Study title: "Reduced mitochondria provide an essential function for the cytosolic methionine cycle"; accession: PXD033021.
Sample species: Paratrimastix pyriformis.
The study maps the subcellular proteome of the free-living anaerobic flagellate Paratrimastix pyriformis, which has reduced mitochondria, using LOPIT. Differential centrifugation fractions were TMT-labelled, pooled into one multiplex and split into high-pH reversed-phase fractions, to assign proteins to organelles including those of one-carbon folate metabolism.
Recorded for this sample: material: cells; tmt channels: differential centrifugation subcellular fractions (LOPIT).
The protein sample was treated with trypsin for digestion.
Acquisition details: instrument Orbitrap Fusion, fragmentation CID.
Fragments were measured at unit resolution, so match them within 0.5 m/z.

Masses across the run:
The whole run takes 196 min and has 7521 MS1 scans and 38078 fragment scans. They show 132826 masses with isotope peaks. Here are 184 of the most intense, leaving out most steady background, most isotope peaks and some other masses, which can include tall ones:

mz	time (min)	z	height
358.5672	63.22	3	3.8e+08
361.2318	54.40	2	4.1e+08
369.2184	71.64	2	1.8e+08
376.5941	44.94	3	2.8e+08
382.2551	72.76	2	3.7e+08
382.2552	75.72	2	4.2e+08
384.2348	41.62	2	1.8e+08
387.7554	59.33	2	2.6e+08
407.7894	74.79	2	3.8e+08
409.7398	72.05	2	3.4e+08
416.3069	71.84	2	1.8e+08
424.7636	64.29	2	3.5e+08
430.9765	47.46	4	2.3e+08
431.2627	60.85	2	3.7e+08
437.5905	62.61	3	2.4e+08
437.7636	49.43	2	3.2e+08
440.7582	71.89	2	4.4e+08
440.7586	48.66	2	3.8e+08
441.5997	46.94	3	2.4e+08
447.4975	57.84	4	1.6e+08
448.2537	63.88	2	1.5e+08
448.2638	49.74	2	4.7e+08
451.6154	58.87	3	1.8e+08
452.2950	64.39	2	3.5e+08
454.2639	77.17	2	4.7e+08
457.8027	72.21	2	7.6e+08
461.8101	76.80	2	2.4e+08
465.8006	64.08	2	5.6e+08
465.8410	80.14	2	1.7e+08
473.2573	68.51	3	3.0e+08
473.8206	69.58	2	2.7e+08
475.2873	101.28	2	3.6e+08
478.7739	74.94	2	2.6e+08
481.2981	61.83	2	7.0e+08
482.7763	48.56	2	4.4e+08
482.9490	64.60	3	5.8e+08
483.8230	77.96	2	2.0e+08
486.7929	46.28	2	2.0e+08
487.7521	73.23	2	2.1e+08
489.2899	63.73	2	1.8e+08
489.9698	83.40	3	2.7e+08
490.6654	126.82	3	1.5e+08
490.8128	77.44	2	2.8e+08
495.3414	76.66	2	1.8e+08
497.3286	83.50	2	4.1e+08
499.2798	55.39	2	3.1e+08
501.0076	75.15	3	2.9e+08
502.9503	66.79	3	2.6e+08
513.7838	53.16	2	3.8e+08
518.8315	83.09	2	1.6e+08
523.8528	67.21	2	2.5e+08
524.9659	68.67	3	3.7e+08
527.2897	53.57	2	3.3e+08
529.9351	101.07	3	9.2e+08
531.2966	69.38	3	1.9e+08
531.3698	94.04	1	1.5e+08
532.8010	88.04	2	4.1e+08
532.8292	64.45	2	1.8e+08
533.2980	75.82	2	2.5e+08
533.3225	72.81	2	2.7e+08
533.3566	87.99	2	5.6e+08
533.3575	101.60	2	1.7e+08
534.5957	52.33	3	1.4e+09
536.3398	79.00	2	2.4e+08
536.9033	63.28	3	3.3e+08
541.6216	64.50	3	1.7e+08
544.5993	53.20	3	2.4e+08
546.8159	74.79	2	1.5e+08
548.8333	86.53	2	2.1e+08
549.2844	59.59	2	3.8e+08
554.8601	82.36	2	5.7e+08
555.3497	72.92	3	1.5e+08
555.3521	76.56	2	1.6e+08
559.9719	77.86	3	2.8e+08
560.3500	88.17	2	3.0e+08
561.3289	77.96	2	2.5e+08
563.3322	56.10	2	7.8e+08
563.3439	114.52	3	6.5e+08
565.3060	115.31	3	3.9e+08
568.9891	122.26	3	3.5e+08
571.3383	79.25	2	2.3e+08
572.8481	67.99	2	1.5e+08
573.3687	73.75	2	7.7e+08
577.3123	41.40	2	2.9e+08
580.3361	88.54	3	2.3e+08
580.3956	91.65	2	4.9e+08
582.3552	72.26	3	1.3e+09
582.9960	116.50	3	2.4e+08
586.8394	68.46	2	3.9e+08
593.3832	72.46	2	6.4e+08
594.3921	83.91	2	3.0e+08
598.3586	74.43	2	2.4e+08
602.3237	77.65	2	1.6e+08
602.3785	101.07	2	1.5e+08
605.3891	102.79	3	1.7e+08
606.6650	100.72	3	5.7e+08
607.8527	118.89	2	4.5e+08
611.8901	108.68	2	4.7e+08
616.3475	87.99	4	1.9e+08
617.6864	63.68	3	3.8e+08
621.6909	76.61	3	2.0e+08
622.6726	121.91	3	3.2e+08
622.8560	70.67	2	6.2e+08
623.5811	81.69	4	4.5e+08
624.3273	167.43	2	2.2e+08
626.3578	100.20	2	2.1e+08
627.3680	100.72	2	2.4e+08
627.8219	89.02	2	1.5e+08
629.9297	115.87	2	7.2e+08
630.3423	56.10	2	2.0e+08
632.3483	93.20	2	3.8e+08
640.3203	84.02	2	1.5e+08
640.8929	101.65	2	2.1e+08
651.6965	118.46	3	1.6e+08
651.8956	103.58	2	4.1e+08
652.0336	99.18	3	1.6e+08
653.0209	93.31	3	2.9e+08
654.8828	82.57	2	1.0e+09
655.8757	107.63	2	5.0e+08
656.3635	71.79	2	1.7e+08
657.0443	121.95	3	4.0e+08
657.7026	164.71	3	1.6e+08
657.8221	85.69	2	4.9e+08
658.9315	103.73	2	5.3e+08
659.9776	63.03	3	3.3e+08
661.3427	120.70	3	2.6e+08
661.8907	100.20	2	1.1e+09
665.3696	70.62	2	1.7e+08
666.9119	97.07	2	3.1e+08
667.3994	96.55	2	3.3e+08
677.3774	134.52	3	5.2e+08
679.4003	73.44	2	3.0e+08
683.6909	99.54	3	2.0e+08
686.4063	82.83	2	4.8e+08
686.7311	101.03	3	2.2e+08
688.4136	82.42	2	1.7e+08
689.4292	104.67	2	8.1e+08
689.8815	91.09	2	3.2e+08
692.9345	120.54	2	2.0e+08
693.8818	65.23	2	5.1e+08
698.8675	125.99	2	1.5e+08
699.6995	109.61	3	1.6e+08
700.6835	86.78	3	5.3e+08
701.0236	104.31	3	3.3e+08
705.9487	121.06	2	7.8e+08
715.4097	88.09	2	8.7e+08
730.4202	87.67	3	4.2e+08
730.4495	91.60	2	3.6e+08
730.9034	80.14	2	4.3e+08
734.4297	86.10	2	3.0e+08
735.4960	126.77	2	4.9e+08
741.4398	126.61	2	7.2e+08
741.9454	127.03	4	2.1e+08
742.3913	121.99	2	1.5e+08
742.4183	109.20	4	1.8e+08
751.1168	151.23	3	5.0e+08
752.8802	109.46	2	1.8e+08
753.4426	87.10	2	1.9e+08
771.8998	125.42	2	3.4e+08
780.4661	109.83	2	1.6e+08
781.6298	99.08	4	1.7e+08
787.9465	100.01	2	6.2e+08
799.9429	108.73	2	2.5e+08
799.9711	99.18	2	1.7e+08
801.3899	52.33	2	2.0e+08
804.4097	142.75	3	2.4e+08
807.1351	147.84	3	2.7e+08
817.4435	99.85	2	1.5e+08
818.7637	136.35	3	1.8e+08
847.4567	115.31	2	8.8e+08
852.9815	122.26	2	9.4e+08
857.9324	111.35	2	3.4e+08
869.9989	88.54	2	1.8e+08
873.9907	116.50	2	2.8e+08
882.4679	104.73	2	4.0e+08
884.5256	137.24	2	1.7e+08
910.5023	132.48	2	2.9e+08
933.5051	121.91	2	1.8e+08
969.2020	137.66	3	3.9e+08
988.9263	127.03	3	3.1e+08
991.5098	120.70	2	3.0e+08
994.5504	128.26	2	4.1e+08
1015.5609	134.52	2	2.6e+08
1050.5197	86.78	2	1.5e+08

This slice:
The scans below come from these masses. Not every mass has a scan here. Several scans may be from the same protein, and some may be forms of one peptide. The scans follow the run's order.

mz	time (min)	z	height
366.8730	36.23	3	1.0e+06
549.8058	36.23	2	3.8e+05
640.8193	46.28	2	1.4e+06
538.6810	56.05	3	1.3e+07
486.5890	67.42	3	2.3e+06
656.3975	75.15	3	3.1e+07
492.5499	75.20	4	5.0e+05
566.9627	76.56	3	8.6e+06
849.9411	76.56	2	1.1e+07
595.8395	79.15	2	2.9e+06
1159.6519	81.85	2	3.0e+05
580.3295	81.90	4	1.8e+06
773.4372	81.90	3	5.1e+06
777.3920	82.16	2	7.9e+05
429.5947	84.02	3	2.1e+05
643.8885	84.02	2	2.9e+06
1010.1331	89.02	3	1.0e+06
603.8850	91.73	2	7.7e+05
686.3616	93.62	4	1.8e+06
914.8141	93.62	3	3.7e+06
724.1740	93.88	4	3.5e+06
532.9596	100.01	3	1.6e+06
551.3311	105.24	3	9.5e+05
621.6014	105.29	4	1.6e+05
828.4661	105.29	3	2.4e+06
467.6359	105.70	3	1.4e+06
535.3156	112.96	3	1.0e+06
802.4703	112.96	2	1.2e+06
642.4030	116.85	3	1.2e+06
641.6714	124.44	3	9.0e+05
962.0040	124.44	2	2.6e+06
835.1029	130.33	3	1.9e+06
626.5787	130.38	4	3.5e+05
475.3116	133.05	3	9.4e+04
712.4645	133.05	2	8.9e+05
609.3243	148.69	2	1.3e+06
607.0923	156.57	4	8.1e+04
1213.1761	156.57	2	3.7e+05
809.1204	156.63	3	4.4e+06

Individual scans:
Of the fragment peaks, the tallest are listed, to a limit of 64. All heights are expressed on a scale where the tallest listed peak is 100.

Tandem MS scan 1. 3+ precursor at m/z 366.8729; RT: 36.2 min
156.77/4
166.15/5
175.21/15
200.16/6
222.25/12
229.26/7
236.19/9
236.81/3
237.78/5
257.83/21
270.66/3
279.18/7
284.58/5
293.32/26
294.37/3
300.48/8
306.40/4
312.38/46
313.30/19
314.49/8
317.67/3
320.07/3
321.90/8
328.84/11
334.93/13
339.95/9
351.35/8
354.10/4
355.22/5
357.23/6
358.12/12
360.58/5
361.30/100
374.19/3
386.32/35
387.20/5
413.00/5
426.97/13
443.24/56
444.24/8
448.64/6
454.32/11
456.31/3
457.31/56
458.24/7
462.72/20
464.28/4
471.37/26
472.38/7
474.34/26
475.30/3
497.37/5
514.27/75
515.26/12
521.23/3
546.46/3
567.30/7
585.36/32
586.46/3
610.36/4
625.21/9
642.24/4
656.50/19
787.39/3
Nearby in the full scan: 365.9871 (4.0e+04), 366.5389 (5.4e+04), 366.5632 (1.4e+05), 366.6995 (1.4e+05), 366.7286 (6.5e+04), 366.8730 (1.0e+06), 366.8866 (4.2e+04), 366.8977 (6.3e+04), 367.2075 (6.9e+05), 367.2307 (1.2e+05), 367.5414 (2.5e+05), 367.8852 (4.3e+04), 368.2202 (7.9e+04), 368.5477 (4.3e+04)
Assignments: 175.21 = y1 | 222.25 = y3(2+) | 257.83 = y4(2+) | 293.32 = b4(2+) | 312.38 = y2 | 321.90 = y5(2+) | 328.84 = b5(2+) | 357.23 = y6(2+) | 361.30 = precursor-H2O(3+) | 386.32 = b2 | 387.20 = b2 isotope | 443.24 = y3 | 444.24 = y3 isotope | 457.31 = b3 | 458.24 = b3 isotope | 462.72 = b7(2+) | 514.27 = y4 | 515.26 = y4 isotope | 585.36 = b4 | 586.46 = b4 isotope | 656.50 = b5 | 787.39 = b6
Best match: [TMT6plex]-GVAQAMHR [very strong]
Source protein: Sel1 repeat family protein (PAPYR_2191, A0ABQ8UR09)

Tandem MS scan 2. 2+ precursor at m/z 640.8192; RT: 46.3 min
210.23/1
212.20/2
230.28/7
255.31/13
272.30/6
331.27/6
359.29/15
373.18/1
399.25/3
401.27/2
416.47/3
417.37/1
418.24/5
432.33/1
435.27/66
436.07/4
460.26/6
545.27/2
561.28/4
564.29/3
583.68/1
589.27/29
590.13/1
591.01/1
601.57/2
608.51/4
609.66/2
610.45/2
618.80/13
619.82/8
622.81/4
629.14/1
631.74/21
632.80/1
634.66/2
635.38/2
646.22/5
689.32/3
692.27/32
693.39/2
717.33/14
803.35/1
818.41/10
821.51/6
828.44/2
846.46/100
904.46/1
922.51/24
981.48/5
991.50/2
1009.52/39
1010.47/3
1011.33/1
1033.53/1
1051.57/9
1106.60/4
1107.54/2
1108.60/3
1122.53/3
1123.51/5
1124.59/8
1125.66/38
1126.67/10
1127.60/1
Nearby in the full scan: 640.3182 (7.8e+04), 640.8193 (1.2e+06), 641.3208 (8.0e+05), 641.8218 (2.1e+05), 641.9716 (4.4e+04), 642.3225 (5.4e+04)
Assignments: 255.31 = y2-NH3 | 272.30 = y2 | 331.27 = a1 | 359.29 = b1 | 418.24 = y3-NH3 | 435.27 = y3 | 436.07 = y3 isotope | 460.26 = b2 | 561.28 = a3 | 564.29 = y4 | 589.27 = b3 | 590.13 = b3 isotope | 631.74 = precursor-H2O(2+) | 646.22 = b4 | 689.32 = a5 | 692.27 = y6 | 693.39 = y6 isotope | 717.33 = b5 | 818.41 = a6 | 821.51 = y7 | 846.46 = b6 | 922.51 = y8 | 981.48 = a7 | 991.50 = b7-H2O | 1009.52 = b7 | 1010.47 = b7 isotope | 1106.60 = b8 | 1107.54 = b8 isotope
Best match: [TMT6plex]-ETEGAEYPR [very strong]
Source protein: Uncharacterized protein (PAPYR_3244, A0ABQ8UN42)

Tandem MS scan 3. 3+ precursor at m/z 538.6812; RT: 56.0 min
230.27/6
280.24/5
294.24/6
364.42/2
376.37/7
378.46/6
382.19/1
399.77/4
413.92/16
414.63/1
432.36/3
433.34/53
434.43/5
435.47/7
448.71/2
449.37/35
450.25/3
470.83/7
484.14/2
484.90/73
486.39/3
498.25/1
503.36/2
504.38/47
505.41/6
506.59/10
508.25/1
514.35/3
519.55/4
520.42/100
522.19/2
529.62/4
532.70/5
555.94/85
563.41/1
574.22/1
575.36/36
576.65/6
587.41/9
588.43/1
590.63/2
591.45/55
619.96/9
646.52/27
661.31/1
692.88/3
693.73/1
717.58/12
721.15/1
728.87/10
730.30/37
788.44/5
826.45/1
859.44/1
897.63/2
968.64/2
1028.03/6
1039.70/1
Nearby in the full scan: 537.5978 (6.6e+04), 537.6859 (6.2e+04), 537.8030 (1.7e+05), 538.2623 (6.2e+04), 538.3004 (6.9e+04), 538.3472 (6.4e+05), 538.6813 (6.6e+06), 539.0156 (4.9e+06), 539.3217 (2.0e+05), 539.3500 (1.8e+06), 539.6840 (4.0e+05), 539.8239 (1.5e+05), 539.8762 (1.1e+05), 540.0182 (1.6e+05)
Assignments: 294.24 = b1(2+) | 376.37 = y1 | 378.46 = b3(2+) | 413.92 = b4(2+) | 433.34 = y2 | 434.43 = y2 isotope | 449.37 = b5(2+) | 484.90 = b6(2+) | 486.39 = y3-H2O | 504.38 = y3 | 505.41 = y3 isotope | 514.35 = y10(2+) | 520.42 = b7(2+) | 555.94 = b8(2+) | 575.36 = y4 | 587.41 = b1 | 588.43 = b1 isotope | 591.45 = b9(2+) | 619.96 = b10(2+) | 646.52 = y5 | 717.58 = y6 | 788.44 = y7 | 897.63 = b5 | 968.64 = b6 | 1039.70 = b7
Best match: [TMT6plex]-K[TMT6plex]PAAAAAAAGK[TMT6plex] [very strong]
Source protein: Nucleolar protein 1 (PAPYR_1303, A0ABQ8UXL4)

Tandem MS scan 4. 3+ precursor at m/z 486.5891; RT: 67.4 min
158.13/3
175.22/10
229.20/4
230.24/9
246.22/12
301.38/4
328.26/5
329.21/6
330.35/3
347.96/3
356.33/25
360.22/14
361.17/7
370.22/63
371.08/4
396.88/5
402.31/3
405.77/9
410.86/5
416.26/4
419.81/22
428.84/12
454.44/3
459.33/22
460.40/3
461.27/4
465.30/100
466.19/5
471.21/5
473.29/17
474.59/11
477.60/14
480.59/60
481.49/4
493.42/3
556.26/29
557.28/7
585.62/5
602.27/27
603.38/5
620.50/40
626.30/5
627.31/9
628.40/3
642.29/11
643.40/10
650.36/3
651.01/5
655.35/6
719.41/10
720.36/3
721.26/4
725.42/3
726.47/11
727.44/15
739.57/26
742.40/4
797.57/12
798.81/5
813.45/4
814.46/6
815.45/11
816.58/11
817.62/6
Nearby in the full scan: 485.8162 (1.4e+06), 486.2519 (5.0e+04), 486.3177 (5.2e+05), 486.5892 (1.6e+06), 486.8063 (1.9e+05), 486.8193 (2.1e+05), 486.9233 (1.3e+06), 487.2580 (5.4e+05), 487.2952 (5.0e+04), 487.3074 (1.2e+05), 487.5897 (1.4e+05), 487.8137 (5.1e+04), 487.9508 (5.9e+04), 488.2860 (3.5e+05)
Assignments: 175.22 = y1 | 360.22 = y6(2+) | 370.22 = b4(2+) | 402.31 = y3 | 416.26 = b1 | 419.81 = b5(2+) | 428.84 = y7(2+) | 459.33 = a2 | 473.29 = y4 | 480.59 = precursor-H2O(3+) | 493.42 = b6(2+) | 602.27 = b3 | 603.38 = b3 isotope | 620.50 = y5 | 642.29 = b9(2+) | 719.41 = y6 | 720.36 = y6 isotope | 739.57 = b4
Best match: [TMT6plex]-WADHVM[Oxidation]ANLR [very strong]
Source protein: 3-oxo-5-alpha-steroid 4-dehydrogenase (PAPYR_6555, A0ABQ8UIW7)

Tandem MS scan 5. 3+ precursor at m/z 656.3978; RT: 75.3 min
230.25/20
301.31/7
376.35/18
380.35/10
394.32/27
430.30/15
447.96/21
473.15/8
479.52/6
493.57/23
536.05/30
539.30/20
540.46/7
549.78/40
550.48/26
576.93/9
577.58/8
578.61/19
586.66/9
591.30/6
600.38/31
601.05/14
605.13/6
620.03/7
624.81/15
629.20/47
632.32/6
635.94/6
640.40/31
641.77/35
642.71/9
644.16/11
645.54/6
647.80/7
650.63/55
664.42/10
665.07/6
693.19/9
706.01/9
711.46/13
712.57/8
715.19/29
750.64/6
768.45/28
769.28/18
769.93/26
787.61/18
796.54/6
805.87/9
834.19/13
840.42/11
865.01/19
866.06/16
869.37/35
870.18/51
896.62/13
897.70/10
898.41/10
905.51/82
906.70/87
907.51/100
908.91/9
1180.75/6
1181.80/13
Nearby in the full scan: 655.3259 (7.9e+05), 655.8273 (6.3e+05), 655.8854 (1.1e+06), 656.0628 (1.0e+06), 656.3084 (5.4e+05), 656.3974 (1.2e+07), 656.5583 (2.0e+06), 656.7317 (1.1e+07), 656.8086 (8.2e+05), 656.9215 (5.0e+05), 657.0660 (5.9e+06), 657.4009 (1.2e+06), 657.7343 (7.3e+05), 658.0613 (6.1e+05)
Assignments: 301.31 = b1 | 376.35 = y1 | 394.32 = b3(2+) | 430.30 = b2 | 493.57 = b5(2+) | 539.30 = y2 | 540.46 = y2 isotope | 549.78 = b6(2+) | 600.38 = b7(2+) | 620.03 = b8-H2O(2+) | 629.20 = b8(2+) | 640.40 = y3 | 650.63 = precursor-H2O(3+) | 664.42 = b9(2+) | 706.01 = b10-H2O(2+) | 711.46 = y4 | 712.57 = y4 isotope | 715.19 = b10(2+) | 768.45 = y5 | 769.93 = y10(2+) | 787.61 = b3 or b11-H2O(2+) | 796.54 = b11(2+) | 834.19 = y11(2+) | 869.37 = y6 | 1180.75 = y9
Best match: [TMT6plex]-AEK[TMT6plex]PTLTGATYK[TMT6plex] [very strong]
Source protein: Nucleolar protein 1 (PAPYR_1303, A0ABQ8UXL4)

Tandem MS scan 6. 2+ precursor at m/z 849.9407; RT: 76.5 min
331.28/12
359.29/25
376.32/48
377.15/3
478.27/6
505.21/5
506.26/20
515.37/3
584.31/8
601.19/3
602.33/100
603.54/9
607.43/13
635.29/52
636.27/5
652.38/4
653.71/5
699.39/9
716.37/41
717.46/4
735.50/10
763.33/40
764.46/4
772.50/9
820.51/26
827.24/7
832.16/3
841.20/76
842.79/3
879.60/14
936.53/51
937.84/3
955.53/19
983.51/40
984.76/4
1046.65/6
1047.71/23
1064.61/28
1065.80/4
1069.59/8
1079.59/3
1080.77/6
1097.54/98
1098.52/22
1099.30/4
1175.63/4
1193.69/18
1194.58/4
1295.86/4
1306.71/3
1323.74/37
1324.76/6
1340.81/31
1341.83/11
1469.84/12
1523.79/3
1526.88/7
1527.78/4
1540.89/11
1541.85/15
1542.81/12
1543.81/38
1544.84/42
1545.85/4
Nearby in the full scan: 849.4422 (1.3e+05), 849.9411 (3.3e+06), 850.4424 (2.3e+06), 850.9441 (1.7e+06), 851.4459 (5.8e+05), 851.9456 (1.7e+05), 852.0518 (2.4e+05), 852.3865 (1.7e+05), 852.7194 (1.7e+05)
Assignments: 331.28 = a1 | 359.29 = b1 | 376.32 = y1 | 377.15 = y1 isotope | 478.27 = a2 | 505.21 = y2 | 506.26 = b2 | 584.31 = y3-H2O | 602.33 = y3 | 607.43 = a3 | 635.29 = b3 | 636.27 = b3 isotope | 699.39 = y4-NH3 | 716.37 = y4 | 717.46 = y4 isotope | 735.50 = a4 | 763.33 = b4 | 764.46 = b4 isotope | 820.51 = b5 | 841.20 = precursor-H2O(2+) | 879.60 = y5 | 936.53 = y6 | 955.53 = a6 | 983.51 = b6 | 1046.65 = y7-H2O | 1047.71 = y7-NH3 | 1064.61 = y7 | 1065.80 = y7 isotope | 1069.59 = a7 | 1079.59 = b7-H2O | 1097.54 = b7 | 1098.52 = b7 isotope | 1175.63 = y8-H2O | 1193.69 = y8 | 1306.71 = b9-NH3 | 1323.74 = b9 | 1324.76 = b9 isotope | 1340.81 = y9 | 1341.83 = y9 isotope
Best match: [TMT6plex]-EFEQGYNPEK[TMT6plex] [very strong]
Source protein: Eukaryotic translation initiation factor 4G (PAPYR_1561, A0ABQ8URW8)

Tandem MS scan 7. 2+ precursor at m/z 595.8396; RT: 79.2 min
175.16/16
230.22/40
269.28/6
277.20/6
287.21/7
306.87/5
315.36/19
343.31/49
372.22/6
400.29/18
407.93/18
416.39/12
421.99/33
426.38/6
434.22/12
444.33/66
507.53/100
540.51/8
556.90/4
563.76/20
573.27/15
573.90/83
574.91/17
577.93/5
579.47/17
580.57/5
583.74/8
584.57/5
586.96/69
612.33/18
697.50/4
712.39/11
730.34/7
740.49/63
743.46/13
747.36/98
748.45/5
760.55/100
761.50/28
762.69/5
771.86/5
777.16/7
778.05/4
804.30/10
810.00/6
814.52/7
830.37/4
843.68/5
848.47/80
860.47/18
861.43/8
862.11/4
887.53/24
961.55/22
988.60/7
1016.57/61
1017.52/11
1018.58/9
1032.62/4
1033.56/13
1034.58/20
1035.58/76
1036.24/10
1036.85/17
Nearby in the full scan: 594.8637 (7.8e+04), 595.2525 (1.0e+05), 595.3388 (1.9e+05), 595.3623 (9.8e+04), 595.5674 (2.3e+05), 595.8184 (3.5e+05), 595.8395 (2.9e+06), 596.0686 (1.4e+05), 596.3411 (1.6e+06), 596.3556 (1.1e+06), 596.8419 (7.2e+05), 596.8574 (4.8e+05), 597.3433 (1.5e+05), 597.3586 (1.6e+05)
Assignments: 175.16 = y1 | 287.21 = y2-NH3 | 315.36 = a1 | 343.31 = b1 | 416.39 = a2 | 426.38 = b2-H2O | 434.22 = y3-NH3 | 444.33 = b2 | 586.96 = precursor-H2O(2+) | 612.33 = b4 | 730.34 = y6-NH3 | 740.49 = b5 | 747.36 = y6 | 748.45 = y6 isotope | 830.37 = y7-H2O | 848.47 = y7 | 887.53 = b6 | 988.60 = a7 | 1016.57 = b7 | 1017.52 = b7 isotope
Best match: [TMT6plex]-LTPAQFER [very strong]
Source protein: Uncharacterized protein (PAPYR_3244, A0ABQ8UN42)

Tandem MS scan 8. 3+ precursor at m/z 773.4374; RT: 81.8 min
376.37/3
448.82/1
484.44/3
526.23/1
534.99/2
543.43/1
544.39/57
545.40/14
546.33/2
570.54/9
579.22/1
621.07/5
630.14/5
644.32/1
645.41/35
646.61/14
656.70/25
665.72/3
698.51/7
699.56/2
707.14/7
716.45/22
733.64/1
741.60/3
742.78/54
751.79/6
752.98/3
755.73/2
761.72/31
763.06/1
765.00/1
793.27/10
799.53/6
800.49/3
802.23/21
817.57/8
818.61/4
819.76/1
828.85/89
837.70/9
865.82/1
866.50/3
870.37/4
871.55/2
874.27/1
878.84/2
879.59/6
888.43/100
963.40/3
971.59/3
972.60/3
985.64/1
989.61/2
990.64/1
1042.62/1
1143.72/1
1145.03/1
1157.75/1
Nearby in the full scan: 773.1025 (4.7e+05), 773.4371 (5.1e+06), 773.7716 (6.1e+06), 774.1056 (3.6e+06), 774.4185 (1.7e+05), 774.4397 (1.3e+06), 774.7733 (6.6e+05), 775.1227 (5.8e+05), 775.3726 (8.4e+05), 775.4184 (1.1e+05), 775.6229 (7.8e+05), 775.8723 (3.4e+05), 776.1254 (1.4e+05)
Assignments: 376.37 = y1 | 534.99 = b10-H2O(2+) | 544.39 = y3 | 545.40 = y3 isotope | 570.54 = b11-H2O(2+) or b4 | 645.41 = y4 | 656.70 = b13-H2O(2+) | 698.51 = y5-H2O | 699.56 = y5-H2O isotope | 716.45 = y5 | 793.27 = b16-H2O(2+) | 799.53 = y6-H2O | 802.23 = b16(2+) | 817.57 = y6 | 818.61 = y6 isotope | 837.70 = b17(2+) | 888.43 = y7 or b18(2+) | 971.59 = y8-H2O | 989.61 = y8 | 990.64 = y8 isotope
Best match: [TMT6plex]-AAPTATATATATATATATPAK[TMT6plex] [very strong]
Source protein: Nucleolar protein 1 (PAPYR_1303, A0ABQ8UXL4)

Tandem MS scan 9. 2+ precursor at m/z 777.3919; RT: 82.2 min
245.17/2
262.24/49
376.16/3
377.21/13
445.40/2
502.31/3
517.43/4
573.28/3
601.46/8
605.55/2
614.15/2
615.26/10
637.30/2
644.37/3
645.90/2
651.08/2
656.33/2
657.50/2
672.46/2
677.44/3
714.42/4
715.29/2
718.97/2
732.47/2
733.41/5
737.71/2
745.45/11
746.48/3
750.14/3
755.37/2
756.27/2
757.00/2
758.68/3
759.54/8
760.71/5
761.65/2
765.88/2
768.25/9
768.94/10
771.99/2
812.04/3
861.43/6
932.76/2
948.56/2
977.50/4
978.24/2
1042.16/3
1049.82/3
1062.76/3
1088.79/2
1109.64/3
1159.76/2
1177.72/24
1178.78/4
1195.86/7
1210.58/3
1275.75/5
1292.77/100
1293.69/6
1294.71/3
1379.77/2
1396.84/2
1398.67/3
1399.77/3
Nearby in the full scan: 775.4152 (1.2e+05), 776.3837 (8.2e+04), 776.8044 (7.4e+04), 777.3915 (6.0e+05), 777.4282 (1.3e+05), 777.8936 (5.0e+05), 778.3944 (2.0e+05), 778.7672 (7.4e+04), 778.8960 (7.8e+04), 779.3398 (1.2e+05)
Assignments: 245.17 = y2-NH3 | 262.24 = y2 | 377.21 = y3 | 445.40 = b2 | 502.31 = b3 | 601.46 = b4 | 714.42 = b5 | 715.29 = b5 isotope | 768.25 = precursor-H2O(2+) | 948.56 = b7 | 1062.76 = b8 | 1109.64 = y10 | 1159.76 = b9-H2O | 1177.72 = b9 | 1178.78 = b9 isotope | 1210.58 = y11 | 1275.75 = b10-NH3 | 1292.77 = b10 | 1293.69 = b10 isotope | 1379.77 = b11
Best match: [TMT6plex]-NTGVLFSNDN[Deamidated]SR [very strong]
Source protein: Nucleolar protein 1 (PAPYR_1303, A0ABQ8UXL4)

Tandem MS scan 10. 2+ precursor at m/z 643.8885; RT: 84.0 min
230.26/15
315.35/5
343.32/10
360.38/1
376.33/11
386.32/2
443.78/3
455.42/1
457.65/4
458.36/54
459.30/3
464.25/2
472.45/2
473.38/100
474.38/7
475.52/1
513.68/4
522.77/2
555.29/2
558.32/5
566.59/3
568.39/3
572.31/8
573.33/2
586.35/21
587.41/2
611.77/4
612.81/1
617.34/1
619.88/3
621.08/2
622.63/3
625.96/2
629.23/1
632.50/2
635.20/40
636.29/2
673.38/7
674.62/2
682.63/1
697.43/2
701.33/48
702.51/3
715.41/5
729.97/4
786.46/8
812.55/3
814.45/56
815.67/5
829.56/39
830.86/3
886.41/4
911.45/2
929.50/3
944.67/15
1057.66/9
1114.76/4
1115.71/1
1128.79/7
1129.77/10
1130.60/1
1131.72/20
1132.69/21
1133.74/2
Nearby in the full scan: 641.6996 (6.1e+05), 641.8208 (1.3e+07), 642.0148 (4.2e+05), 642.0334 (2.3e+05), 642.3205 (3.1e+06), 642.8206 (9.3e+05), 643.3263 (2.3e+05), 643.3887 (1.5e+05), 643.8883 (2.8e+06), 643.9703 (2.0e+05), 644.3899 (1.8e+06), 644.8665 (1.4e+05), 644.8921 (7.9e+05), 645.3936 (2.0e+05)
Assignments: 315.35 = a1 | 343.32 = b1 | 376.33 = y1 | 458.36 = b2 | 459.30 = b2 isotope | 473.38 = y2 | 474.38 = y2 isotope | 555.29 = b3-NH3 | 568.39 = y3-H2O | 572.31 = b3 | 573.33 = b3 isotope | 586.35 = y3 | 587.41 = y3 isotope | 635.20 = precursor-H2O(2+) | 673.38 = a4 | 701.33 = b4 | 702.51 = b4 isotope | 715.41 = y4 | 786.46 = a5 | 812.55 = y5-NH3 | 814.45 = b5 | 829.56 = y5 | 944.67 = y6
Best match: [TMT6plex]-LDNEIPK[TMT6plex] [very strong]
Source protein: Nucleolar protein 1 (PAPYR_1303, A0ABQ8UXL4)

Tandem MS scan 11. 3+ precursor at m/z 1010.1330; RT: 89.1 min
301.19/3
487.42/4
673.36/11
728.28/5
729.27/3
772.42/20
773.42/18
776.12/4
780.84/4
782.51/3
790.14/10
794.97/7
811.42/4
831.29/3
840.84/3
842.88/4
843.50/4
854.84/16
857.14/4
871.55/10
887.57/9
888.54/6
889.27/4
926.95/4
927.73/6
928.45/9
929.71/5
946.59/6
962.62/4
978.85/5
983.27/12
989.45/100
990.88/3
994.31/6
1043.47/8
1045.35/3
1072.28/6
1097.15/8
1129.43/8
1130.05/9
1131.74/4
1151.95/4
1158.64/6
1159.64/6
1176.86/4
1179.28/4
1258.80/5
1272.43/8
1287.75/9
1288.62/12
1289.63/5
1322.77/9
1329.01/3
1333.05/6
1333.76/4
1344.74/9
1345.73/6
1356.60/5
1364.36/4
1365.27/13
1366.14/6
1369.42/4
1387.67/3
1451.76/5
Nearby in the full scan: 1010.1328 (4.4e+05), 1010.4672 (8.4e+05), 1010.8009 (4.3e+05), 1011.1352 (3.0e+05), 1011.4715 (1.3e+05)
Assignments: 301.19 = b1 | 487.42 = y4 | 673.36 = y6 | 728.28 = b5 | 772.42 = y7 | 790.14 = b13(2+) | 842.88 = y15(2+) | 854.84 = b14(2+) | 871.55 = y16(2+) | 887.57 = y8 | 888.54 = y8 isotope | 928.45 = b7 | 1043.47 = y10 | 1129.43 = b19(2+) | 1158.64 = b9 | 1287.75 = b10 | 1344.74 = b11 | 1345.73 = b11 isotope
Best match: [TMT6plex]-APQSDEATEEGPHEM[Oxidation]MGVDVGELAQR [moderate] or [TMT6plex]-APQSDEATEEGPHEMM[Oxidation]GVDVGELAQR [very weak]
Same sequence; the site is what is uncertain.
Source protein: Nucleolar protein 1 (PAPYR_1303, A0ABQ8UXL4)

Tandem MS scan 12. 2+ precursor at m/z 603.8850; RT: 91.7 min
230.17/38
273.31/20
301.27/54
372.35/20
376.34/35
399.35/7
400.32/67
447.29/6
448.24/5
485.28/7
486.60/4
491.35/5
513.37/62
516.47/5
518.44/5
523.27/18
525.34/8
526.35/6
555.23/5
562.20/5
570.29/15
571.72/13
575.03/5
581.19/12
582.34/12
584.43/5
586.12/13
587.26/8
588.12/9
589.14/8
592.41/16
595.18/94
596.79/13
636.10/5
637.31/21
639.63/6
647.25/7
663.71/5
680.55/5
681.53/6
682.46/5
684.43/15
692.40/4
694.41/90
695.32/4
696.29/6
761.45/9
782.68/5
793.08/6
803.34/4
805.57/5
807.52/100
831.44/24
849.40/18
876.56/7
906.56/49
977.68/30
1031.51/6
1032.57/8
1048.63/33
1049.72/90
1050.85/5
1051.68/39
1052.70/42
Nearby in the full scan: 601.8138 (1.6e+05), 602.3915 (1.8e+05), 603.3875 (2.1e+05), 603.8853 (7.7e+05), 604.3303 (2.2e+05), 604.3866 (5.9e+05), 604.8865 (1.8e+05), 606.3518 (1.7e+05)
Assignments: 273.31 = a1 | 301.27 = b1 | 372.35 = a2 | 376.34 = y1 | 400.32 = b2 | 485.28 = a3 | 513.37 = b3 | 523.27 = y2 | 570.29 = b4 | 595.18 = precursor-H2O(2+) | 637.31 = y3 | 684.43 = b5 | 694.41 = y4 | 695.32 = y4 isotope | 807.52 = y5 | 831.44 = b6 | 906.56 = y6
Best match: [TMT6plex]-AVLGNFK[TMT6plex] [very strong]
Source protein: Nucleolar protein 1 (PAPYR_1303, A0ABQ8UXL4)

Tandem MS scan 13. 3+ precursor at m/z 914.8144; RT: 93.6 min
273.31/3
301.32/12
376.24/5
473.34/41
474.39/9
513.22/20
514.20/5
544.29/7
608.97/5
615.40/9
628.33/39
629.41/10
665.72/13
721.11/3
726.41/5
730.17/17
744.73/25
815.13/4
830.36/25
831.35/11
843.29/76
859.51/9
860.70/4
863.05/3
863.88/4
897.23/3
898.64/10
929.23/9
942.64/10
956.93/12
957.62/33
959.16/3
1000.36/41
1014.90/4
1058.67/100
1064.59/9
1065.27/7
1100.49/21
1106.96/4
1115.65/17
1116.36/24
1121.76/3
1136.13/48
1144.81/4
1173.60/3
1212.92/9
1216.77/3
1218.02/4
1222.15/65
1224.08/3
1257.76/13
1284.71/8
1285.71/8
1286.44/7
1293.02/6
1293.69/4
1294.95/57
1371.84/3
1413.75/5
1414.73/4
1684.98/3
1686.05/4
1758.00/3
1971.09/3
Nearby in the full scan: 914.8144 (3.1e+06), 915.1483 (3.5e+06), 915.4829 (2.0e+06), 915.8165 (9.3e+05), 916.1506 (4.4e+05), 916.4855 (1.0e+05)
Assignments: 273.31 = a1 | 301.32 = b1 | 376.24 = y1 | 473.34 = y2 | 474.39 = y2 isotope | 513.22 = b3 | 514.20 = b3 isotope | 544.29 = y3 | 608.97 = y7(2+) | 615.40 = y4 | 628.33 = b4 | 629.41 = b4 isotope | 665.72 = y8(2+) | 721.11 = y9-H2O(2+) | 726.41 = y5-H2O | 730.17 = y9(2+) | 830.36 = b6 | 831.35 = b6 isotope | 843.29 = y11(2+) | 859.51 = y6 | 860.70 = y6 isotope | 898.64 = y12-H2O(2+) | 929.23 = b7 | 942.64 = b13(2+) | 956.93 = y13(2+) | 1000.36 = b14(2+) | 1014.90 = y14(2+) | 1064.59 = b15(2+) | 1100.49 = b16(2+) | 1115.65 = y16(2+) | 1212.92 = y18-H2O(2+) | 1216.77 = y7 | 1284.71 = b10 | 1285.71 = b10 isotope | 1413.75 = b11 | 1414.73 = b11 isotope | 1684.98 = y11 | 1686.05 = y11 isotope
Best match: [TMT6plex]-APDDSDVEPEELK[TMT6plex]DEAAPK[TMT6plex] [very strong]
Source protein: Nucleolar protein 1 (PAPYR_1303, A0ABQ8UXL4)

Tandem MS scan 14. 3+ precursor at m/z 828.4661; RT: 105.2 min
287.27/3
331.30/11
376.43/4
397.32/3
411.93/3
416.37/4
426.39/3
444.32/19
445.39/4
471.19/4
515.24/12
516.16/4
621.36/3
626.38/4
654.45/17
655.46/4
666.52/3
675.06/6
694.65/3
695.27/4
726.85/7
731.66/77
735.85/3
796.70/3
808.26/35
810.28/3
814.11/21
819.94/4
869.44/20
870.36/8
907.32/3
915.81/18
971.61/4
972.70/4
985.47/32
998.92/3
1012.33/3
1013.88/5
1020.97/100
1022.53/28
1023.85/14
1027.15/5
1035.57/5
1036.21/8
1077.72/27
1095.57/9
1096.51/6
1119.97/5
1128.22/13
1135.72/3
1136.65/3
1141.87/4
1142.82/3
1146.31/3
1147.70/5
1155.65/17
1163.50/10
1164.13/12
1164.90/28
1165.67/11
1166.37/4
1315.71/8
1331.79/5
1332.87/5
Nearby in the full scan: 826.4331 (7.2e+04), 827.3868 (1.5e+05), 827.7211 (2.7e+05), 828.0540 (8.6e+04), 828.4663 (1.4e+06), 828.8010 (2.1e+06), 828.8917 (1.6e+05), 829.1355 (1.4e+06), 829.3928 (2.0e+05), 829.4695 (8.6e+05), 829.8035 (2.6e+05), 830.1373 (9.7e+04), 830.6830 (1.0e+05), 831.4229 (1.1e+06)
Assignments: 331.30 = b1 | 397.32 = y4-NH3 | 416.37 = a2 | 444.32 = b2 | 445.39 = b2 isotope | 515.24 = y5 | 516.16 = y5 isotope | 654.45 = b4 | 655.46 = b4 isotope | 731.66 = y13(2+) | 808.26 = b13(2+) | 869.44 = y8 | 870.36 = y8 isotope | 915.81 = y17(2+) | 985.47 = b16(2+) | 1020.97 = y19(2+) | 1022.53 = b8 | 1035.57 = b17(2+) | 1095.57 = y10 | 1096.51 = y10 isotope | 1135.72 = b9
Best match: [TMT6plex]-TLPLPAAELPRPEPQETPAAR [very strong]
Source protein: UvrD-like helicase ATP-binding domain-containing protein (PAPYR_7829, A0ABQ8UC03)

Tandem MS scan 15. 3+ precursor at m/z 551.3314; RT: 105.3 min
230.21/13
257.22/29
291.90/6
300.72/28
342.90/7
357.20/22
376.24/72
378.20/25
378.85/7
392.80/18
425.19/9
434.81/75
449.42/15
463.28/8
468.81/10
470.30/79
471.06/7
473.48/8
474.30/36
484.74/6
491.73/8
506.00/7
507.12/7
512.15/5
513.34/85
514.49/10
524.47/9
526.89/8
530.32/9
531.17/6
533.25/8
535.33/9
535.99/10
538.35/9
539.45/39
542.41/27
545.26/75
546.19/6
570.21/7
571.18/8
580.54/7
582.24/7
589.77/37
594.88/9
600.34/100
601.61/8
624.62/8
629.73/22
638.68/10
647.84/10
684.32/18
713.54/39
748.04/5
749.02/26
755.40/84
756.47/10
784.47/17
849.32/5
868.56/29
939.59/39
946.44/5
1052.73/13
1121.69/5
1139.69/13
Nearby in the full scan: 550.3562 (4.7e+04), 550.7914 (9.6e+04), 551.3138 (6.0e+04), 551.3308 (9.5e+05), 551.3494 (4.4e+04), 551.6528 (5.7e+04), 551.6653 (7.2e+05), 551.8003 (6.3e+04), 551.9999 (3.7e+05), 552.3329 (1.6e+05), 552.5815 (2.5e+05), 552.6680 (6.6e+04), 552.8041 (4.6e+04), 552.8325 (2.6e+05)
Assignments: 257.22 = y2(2+) | 300.72 = y3(2+) | 357.20 = y4(2+) | 376.24 = y1 | 378.20 = b5(2+) | 392.80 = y5(2+) | 434.81 = b6(2+) | 449.42 = y6(2+) | 470.30 = b7(2+) | 474.30 = b2 | 484.74 = y7(2+) | 513.34 = y2 | 514.49 = y2 isotope | 526.89 = b8(2+) | 545.26 = precursor-H2O(3+) | 571.18 = b3 | 589.77 = y9(2+) | 600.34 = y3 | 647.84 = y10(2+) | 684.32 = b4 | 713.54 = y4 | 755.40 = b5 | 756.47 = b5 isotope | 784.47 = y5 | 868.56 = b6 | 939.59 = b7 | 1052.73 = b8 | 1121.69 = b9-H2O | 1139.69 = b9
Best match: [TMT6plex]-EDPLALALSHK[TMT6plex] [very strong]
Source protein: Uncharacterized protein (PAPYR_3244, A0ABQ8UN42)

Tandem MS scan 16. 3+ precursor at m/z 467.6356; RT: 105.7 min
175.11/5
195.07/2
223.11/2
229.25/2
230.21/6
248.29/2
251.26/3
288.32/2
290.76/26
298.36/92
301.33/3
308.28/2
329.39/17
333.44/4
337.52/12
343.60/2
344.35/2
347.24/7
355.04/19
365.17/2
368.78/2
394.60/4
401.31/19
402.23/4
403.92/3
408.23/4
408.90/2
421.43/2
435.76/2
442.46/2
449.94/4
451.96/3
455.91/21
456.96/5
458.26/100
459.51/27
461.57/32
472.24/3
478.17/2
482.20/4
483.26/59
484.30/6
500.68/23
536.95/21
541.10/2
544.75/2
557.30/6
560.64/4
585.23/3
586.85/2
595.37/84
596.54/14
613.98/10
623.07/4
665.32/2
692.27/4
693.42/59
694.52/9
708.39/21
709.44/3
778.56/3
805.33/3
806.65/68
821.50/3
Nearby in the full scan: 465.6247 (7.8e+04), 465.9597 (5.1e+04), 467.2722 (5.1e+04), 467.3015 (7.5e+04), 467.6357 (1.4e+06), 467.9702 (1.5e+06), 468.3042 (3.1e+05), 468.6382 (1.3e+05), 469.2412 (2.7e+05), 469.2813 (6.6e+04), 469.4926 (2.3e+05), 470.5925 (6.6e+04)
Assignments: 175.11 = y1 | 288.32 = y2 | 290.76 = b4(2+) | 298.36 = y5(2+) | 347.24 = b5(2+) | 355.04 = y6(2+) | 401.31 = y3 | 402.23 = y3 isotope | 408.23 = b2-H2O | 458.26 = y4 | 461.57 = precursor-H2O(3+) | 483.26 = b3 | 484.30 = b3 isotope | 500.68 = b8(2+) | 536.95 = y10(2+) | 557.30 = b9(2+) | 595.37 = y5 | 596.54 = y5 isotope | 613.98 = b10(2+) | 693.42 = b5 | 694.52 = b5 isotope | 708.39 = y6 | 709.44 = y6 isotope | 806.65 = b6 | 821.50 = y7
Best match: [TMT6plex]-VPGPLLHGLLR [very strong]
Source protein: Uncharacterized protein (PAPYR_3244, A0ABQ8UN42)

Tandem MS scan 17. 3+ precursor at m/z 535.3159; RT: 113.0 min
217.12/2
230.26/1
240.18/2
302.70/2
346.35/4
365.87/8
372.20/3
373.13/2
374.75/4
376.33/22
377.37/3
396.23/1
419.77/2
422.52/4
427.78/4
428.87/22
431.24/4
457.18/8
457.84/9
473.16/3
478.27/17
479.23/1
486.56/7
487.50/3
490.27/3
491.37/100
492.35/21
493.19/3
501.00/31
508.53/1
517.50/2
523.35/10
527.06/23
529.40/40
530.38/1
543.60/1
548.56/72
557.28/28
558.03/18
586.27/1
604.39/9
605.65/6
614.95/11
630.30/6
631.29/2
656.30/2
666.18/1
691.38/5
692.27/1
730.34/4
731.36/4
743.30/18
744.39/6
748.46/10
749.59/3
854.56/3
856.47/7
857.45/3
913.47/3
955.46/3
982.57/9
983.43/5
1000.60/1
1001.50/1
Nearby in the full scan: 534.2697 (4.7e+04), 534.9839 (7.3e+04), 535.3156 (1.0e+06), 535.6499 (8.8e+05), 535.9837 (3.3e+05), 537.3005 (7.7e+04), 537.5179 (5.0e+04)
Assignments: 346.35 = y4(2+) | 372.20 = b5(2+) | 374.75 = y5(2+) | 376.33 = y1 | 377.37 = y1 isotope | 428.87 = b6(2+) | 431.24 = y6(2+) | 491.37 = y2 | 492.35 = y2 isotope | 501.00 = b8(2+) | 529.40 = precursor-H2O(3+) | 548.56 = b9-H2O(2+) | 557.28 = b9(2+) | 604.39 = y3 | 614.95 = b10(2+) | 630.30 = b4 | 631.29 = b4 isotope | 691.38 = y4 | 692.27 = y4 isotope | 743.30 = b5 | 744.39 = b5 isotope | 748.46 = y5 | 749.59 = y5 isotope | 856.47 = b6 | 857.45 = b6 isotope | 913.47 = b7 | 982.57 = b8-H2O | 983.43 = b8-H2O isotope
Best match: [TMT6plex]-AEAEILGSLDK[TMT6plex] [very strong]
Source protein: Sel1 repeat family protein (PAPYR_2191, A0ABQ8UR09)

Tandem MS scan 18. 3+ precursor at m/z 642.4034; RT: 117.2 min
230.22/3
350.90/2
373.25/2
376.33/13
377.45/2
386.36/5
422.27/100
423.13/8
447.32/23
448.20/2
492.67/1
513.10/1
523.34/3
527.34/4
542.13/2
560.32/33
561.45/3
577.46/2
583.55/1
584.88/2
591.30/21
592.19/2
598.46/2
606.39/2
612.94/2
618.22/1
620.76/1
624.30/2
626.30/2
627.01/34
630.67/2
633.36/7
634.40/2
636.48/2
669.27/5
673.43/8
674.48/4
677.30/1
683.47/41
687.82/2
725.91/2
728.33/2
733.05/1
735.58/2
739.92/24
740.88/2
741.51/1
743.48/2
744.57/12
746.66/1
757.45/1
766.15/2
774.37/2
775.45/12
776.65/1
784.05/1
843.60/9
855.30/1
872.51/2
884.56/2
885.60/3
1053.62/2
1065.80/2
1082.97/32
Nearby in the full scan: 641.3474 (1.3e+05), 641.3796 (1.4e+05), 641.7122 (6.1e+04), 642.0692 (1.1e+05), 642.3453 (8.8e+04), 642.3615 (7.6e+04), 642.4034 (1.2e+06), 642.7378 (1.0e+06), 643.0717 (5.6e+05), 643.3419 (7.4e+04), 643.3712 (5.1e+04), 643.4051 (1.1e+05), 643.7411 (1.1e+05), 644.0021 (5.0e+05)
Assignments: 376.33 = y1 | 377.45 = y1 isotope | 386.36 = b1 | 422.27 = b5(2+) | 447.32 = y2 | 448.20 = y2 isotope | 527.34 = b7(2+) | 560.32 = y3 | 561.45 = y3 isotope | 591.30 = b8(2+) | 598.46 = b3-NH3 | 627.01 = b9(2+) | 673.43 = y4 | 683.47 = b10(2+) | 739.92 = b11(2+) | 744.57 = y5 | 775.45 = b12(2+) | 843.60 = b5 | 872.51 = y6 | 1053.62 = b7
Best match: [TMT6plex]-RTQIDPLQAILAK[TMT6plex] [very strong]
Source protein: Eukaryotic translation initiation factor 4G (PAPYR_1561, A0ABQ8URW8)

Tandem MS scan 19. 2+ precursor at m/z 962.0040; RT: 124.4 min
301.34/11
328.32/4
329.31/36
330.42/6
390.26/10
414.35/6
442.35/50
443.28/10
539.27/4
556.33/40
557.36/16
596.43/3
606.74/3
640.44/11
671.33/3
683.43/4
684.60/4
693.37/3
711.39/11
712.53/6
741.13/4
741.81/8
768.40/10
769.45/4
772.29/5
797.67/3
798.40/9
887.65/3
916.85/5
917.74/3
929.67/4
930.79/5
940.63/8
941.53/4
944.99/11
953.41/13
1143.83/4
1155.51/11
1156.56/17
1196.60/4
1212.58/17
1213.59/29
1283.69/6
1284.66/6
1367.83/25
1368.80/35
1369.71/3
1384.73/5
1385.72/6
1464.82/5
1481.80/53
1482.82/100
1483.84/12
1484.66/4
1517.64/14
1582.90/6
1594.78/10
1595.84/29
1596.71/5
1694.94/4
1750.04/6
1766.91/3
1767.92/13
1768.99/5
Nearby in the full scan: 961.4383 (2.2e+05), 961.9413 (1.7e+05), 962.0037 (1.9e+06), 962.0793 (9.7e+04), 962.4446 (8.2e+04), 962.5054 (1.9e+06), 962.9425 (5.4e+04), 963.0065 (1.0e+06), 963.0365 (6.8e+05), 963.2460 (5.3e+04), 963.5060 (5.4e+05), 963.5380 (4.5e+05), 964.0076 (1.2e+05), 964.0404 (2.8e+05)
Assignments: 301.34 = a1 | 329.31 = b1 | 414.35 = a2 | 442.35 = b2 | 443.28 = b2 isotope | 556.33 = y4 | 557.36 = y4 isotope | 606.74 = y11(2+) | 640.44 = b4 | 671.33 = y5 | 683.43 = a5 | 711.39 = b5 | 712.53 = b5 isotope | 741.81 = y14(2+) | 768.40 = b6 | 769.45 = b6 isotope | 1155.51 = y10 | 1212.58 = y11 | 1283.69 = y12 | 1367.83 = b12 | 1384.73 = y13 | 1464.82 = y14-NH3 | 1481.80 = y14 | 1594.78 = y15
Best match: [TMT6plex]-VLPTAGPGGC[Carbamidomethyl]LDYFAR [very strong]
Source protein: Eukaryotic translation initiation factor 4G (PAPYR_1561, A0ABQ8URW8)

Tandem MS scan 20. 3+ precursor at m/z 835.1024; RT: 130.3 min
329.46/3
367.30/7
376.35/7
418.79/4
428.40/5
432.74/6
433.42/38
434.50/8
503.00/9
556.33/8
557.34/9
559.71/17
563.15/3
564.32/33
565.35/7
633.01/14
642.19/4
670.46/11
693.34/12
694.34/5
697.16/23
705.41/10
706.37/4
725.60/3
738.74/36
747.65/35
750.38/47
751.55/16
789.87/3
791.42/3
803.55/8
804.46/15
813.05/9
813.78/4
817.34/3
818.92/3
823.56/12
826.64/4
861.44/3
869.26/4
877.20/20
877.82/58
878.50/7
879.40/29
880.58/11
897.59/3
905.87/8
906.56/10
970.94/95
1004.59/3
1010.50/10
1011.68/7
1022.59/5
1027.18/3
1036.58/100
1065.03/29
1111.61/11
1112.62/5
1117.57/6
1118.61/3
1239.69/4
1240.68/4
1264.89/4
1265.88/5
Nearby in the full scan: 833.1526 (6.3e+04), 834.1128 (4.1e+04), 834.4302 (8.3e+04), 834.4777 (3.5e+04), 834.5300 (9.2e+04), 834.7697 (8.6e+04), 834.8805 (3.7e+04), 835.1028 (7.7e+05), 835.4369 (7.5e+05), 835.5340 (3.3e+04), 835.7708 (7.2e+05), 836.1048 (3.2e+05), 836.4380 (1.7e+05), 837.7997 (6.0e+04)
Assignments: 367.30 = b1 | 376.35 = y1 | 418.79 = b5(2+) | 433.42 = y2 | 434.50 = y2 isotope | 503.00 = b7(2+) | 556.33 = y8(2+) | 559.71 = b8(2+) | 564.32 = y3 | 565.35 = y3 isotope | 633.01 = b9(2+) | 693.34 = y4 | 694.34 = y4 isotope | 697.16 = b10(2+) | 705.41 = b4 | 706.37 = b4 isotope | 747.65 = b11(2+) | 750.38 = y5 | 751.55 = y5 isotope | 813.05 = b12(2+) | 861.44 = y6-H2O | 877.82 = b13(2+) | 879.40 = y6 | 880.58 = y6 isotope | 905.87 = b14(2+) | 970.94 = b15(2+) | 1004.59 = b7 | 1010.50 = y7 | 1011.68 = y7 isotope | 1111.61 = y8 | 1112.62 = y8 isotope | 1117.57 = b8 | 1118.61 = b8 isotope | 1239.69 = y9 | 1240.68 = y9 isotope
Best match: [TMT6plex]-HPQIMPALFQTMEGEMGK[TMT6plex] [very strong]
Source protein: Eukaryotic translation initiation factor 4G (PAPYR_1561, A0ABQ8URW8)

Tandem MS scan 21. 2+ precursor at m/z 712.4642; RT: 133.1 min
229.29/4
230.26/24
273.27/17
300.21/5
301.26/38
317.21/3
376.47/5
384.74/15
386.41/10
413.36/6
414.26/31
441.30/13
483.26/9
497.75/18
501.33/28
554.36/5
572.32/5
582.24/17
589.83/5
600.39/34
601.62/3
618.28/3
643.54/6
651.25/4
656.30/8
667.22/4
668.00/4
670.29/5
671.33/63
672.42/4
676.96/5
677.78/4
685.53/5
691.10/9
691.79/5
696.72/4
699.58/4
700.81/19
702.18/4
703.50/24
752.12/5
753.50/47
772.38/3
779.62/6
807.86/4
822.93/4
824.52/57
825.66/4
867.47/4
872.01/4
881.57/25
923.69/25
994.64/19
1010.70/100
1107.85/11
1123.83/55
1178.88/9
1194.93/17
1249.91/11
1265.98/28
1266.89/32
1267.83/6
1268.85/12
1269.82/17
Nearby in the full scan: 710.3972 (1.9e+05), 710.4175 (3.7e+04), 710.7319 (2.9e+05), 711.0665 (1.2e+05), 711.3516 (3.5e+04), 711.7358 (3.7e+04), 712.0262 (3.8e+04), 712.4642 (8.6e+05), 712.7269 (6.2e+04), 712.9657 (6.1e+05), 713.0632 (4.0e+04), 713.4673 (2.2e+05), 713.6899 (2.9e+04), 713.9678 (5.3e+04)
Assignments: 229.29 = y2-NH3 | 300.21 = y3-NH3 | 317.21 = y3 | 413.36 = y4-NH3 | 414.26 = a2 | 501.33 = y5 or a3 | 554.36 = y6-H2O | 572.32 = y6 | 685.53 = y7 | 703.50 = precursor-H2O(2+) | 923.69 = b7 | 994.64 = b8 | 1107.85 = b9 | 1178.88 = b10 | 1249.91 = b11
Best match: [TMT6plex]-LVSPLLAAIAAR [strong]
Source protein: Uncharacterized protein (PAPYR_9578, A0ABQ8UAQ0)

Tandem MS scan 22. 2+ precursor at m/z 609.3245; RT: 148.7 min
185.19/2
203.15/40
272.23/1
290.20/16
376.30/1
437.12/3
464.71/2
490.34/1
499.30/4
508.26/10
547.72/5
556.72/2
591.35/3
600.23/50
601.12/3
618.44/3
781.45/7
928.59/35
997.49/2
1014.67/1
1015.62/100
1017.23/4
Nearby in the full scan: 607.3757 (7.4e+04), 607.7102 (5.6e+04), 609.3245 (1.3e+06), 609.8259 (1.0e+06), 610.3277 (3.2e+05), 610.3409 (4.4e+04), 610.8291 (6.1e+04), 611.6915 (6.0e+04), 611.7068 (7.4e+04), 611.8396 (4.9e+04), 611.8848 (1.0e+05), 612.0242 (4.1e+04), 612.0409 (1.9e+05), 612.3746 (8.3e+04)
Assignments: 203.15 = y2 | 290.20 = y3 | 437.12 = y4 | 490.34 = b2 | 618.44 = b3 | 781.45 = b4 | 928.59 = b5 | 997.49 = b6-H2O | 1015.62 = b6
Best match: [TMT6plex]-LFQYFSPS [very strong]
Source protein: Nucleolar protein 1 (PAPYR_1303, A0ABQ8UXL4)

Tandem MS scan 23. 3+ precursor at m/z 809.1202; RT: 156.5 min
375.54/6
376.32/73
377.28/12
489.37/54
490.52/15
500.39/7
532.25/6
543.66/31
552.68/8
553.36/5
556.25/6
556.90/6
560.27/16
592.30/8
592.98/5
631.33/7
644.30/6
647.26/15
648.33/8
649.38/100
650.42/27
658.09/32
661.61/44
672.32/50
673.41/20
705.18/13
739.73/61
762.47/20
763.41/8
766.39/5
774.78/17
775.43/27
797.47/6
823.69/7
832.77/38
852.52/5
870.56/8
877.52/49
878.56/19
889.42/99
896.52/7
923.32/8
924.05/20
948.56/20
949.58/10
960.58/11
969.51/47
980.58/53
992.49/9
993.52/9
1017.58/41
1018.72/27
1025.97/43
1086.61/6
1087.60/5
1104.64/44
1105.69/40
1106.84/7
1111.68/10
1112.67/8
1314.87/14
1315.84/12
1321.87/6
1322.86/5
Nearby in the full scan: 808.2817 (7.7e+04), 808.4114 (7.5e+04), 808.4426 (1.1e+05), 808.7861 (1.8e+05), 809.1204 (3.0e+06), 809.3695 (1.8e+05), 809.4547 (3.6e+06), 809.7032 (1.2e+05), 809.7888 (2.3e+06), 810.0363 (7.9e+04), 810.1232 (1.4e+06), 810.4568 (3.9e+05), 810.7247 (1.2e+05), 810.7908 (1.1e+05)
Assignments: 376.32 = y1 | 377.28 = y1 isotope | 489.37 = y2 | 490.52 = y2 isotope | 552.68 = b8(2+) | 556.25 = y7(2+) | 592.30 = b9-H2O(2+) | 631.33 = y3-H2O | 649.38 = y3 | 650.42 = y3 isotope | 658.09 = b10(2+) | 661.61 = y9(2+) | 672.32 = b4 | 673.41 = b4 isotope | 705.18 = y10(2+) | 739.73 = b11(2+) | 762.47 = y4 | 763.41 = y4 isotope | 774.78 = b12(2+) | 823.69 = b13-H2O(2+) | 832.77 = b13(2+) | 852.52 = b6-H2O | 870.56 = b6 | 877.52 = y5 | 878.56 = y5 isotope | 889.42 = b14(2+) | 948.56 = y6 | 949.58 = y6 isotope | 1017.58 = b7 | 1018.72 = b7 isotope | 1025.97 = b16(2+) | 1086.61 = b8-H2O | 1087.60 = b8-H2O isotope | 1104.64 = b8 | 1111.68 = y7 | 1112.67 = y7 isotope | 1314.87 = b10 | 1315.84 = b10 isotope | 1321.87 = y9 | 1322.86 = y9 isotope
Best match: [TMT6plex]-SLIEPTFSPIYADLC[Carbamidomethyl]LK[TMT6plex] [very strong]
Source protein: Eukaryotic translation initiation factor 4G (PAPYR_1561, A0ABQ8URW8)

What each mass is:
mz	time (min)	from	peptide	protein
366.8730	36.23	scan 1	[TMT6plex]-GVAQAMHR	Sel1 repeat family protein (A0ABQ8UR09)
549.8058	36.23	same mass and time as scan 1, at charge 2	[TMT6plex]-GVAQAMHR	Sel1 repeat family protein (A0ABQ8UR09)
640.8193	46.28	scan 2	[TMT6plex]-ETEGAEYPR	Uncharacterized protein (A0ABQ8UN42)
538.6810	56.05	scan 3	[TMT6plex]-K[TMT6plex]PAAAAAAAGK[TMT6plex]	Nucleolar protein 1 (A0ABQ8UXL4)
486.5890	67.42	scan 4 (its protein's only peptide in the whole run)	[TMT6plex]-WADHVM[Oxidation]ANLR	3-oxo-5-alpha-steroid 4-dehydrogenase (A0ABQ8UIW7) (rests on one peptide)
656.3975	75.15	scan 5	[TMT6plex]-AEK[TMT6plex]PTLTGATYK[TMT6plex]	Nucleolar protein 1 (A0ABQ8UXL4)
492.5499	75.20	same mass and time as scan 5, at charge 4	[TMT6plex]-AEK[TMT6plex]PTLTGATYK[TMT6plex]	Nucleolar protein 1 (A0ABQ8UXL4)
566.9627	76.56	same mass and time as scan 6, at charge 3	[TMT6plex]-EFEQGYNPEK[TMT6plex]	Eukaryotic translation initiation factor 4G (A0ABQ8URW8)
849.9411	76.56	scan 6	[TMT6plex]-EFEQGYNPEK[TMT6plex]	Eukaryotic translation initiation factor 4G (A0ABQ8URW8)
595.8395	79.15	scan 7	[TMT6plex]-LTPAQFER	Uncharacterized protein (A0ABQ8UN42)
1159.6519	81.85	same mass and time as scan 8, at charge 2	[TMT6plex]-AAPTATATATATATATATPAK[TMT6plex]	Nucleolar protein 1 (A0ABQ8UXL4)
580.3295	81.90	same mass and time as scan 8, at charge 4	[TMT6plex]-AAPTATATATATATATATPAK[TMT6plex]	Nucleolar protein 1 (A0ABQ8UXL4)
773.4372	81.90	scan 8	[TMT6plex]-AAPTATATATATATATATPAK[TMT6plex]	Nucleolar protein 1 (A0ABQ8UXL4)
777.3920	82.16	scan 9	[TMT6plex]-NTGVLFSNDN[Deamidated]SR	Nucleolar protein 1 (A0ABQ8UXL4)
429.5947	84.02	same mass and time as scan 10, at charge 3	[TMT6plex]-LDNEIPK[TMT6plex]	Nucleolar protein 1 (A0ABQ8UXL4)
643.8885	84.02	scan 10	[TMT6plex]-LDNEIPK[TMT6plex]	Nucleolar protein 1 (A0ABQ8UXL4)
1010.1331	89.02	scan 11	[TMT6plex]-APQSDEATEEGPHEM[Oxidation]MGVDVGELAQR (site uncertain)	Nucleolar protein 1 (A0ABQ8UXL4)
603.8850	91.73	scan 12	[TMT6plex]-AVLGNFK[TMT6plex]	Nucleolar protein 1 (A0ABQ8UXL4)
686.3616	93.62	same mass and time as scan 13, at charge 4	[TMT6plex]-APDDSDVEPEELK[TMT6plex]DEAAPK[TMT6plex]	Nucleolar protein 1 (A0ABQ8UXL4)
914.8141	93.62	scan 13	[TMT6plex]-APDDSDVEPEELK[TMT6plex]DEAAPK[TMT6plex]	Nucleolar protein 1 (A0ABQ8UXL4)
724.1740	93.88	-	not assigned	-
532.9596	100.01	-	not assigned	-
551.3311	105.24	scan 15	[TMT6plex]-EDPLALALSHK[TMT6plex]	Uncharacterized protein (A0ABQ8UN42)
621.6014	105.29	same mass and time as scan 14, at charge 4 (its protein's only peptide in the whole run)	[TMT6plex]-TLPLPAAELPRPEPQETPAAR	UvrD-like helicase ATP-binding domain-containing protein (A0ABQ8UC03) (rests on one peptide)
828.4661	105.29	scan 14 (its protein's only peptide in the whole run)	[TMT6plex]-TLPLPAAELPRPEPQETPAAR	UvrD-like helicase ATP-binding domain-containing protein (A0ABQ8UC03) (rests on one peptide)
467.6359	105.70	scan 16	[TMT6plex]-VPGPLLHGLLR	Uncharacterized protein (A0ABQ8UN42)
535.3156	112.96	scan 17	[TMT6plex]-AEAEILGSLDK[TMT6plex]	Sel1 repeat family protein (A0ABQ8UR09)
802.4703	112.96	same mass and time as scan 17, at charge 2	[TMT6plex]-AEAEILGSLDK[TMT6plex]	Sel1 repeat family protein (A0ABQ8UR09)
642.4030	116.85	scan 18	[TMT6plex]-RTQIDPLQAILAK[TMT6plex]	Eukaryotic translation initiation factor 4G (A0ABQ8URW8)
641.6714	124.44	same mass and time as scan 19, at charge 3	[TMT6plex]-VLPTAGPGGC[Carbamidomethyl]LDYFAR	Eukaryotic translation initiation factor 4G (A0ABQ8URW8)
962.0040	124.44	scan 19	[TMT6plex]-VLPTAGPGGC[Carbamidomethyl]LDYFAR	Eukaryotic translation initiation factor 4G (A0ABQ8URW8)
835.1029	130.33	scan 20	[TMT6plex]-HPQIMPALFQTMEGEMGK[TMT6plex]	Eukaryotic translation initiation factor 4G (A0ABQ8URW8)
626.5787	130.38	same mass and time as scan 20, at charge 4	[TMT6plex]-HPQIMPALFQTMEGEMGK[TMT6plex]	Eukaryotic translation initiation factor 4G (A0ABQ8URW8)
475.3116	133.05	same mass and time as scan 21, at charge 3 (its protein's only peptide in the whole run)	[TMT6plex]-LVSPLLAAIAAR	Uncharacterized protein (A0ABQ8UAQ0) (rests on one peptide)
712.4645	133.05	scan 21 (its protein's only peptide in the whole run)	[TMT6plex]-LVSPLLAAIAAR	Uncharacterized protein (A0ABQ8UAQ0) (rests on one peptide)
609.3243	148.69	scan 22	[TMT6plex]-LFQYFSPS	Nucleolar protein 1 (A0ABQ8UXL4)
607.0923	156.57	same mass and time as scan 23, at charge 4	[TMT6plex]-SLIEPTFSPIYADLC[Carbamidomethyl]LK[TMT6plex]	Eukaryotic translation initiation factor 4G (A0ABQ8URW8)
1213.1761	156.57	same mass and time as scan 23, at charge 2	[TMT6plex]-SLIEPTFSPIYADLC[Carbamidomethyl]LK[TMT6plex]	Eukaryotic translation initiation factor 4G (A0ABQ8URW8)
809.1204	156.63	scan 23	[TMT6plex]-SLIEPTFSPIYADLC[Carbamidomethyl]LK[TMT6plex]	Eukaryotic translation initiation factor 4G (A0ABQ8URW8)

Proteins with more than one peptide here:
- Scans 1 and 17: 2 peptides of Sel1 repeat family protein (PAPYR_2191, A0ABQ8UR09). These scans cover residues 49-59 and 178-185 of its 429 residues.
- Scans 2, 7, 15 and 16: 4 peptides of Uncharacterized protein (PAPYR_3244, A0ABQ8UN42). These scans cover residues 126-134, 390-400, 553-560 and 734-744 of its 1155 residues.
- Scans 3, 5, 8, 9, 10, 11, 12, 13 and 22: 9 peptides of Nucleolar protein 1 (PAPYR_1303, A0ABQ8UXL4). These scans cover residues 94-119, 125-131, 165-172, 285-296, 512-518, 554-576, 604-622 and 669-689 of its 895 residues.
- Scans 6, 18, 19, 20 and 23: 5 peptides of Eukaryotic translation initiation factor 4G (PAPYR_1561, A0ABQ8URW8). These scans cover residues 366-378, 419-435, 492-501, 1112-1129 and 1149-1164 of its 1333 residues.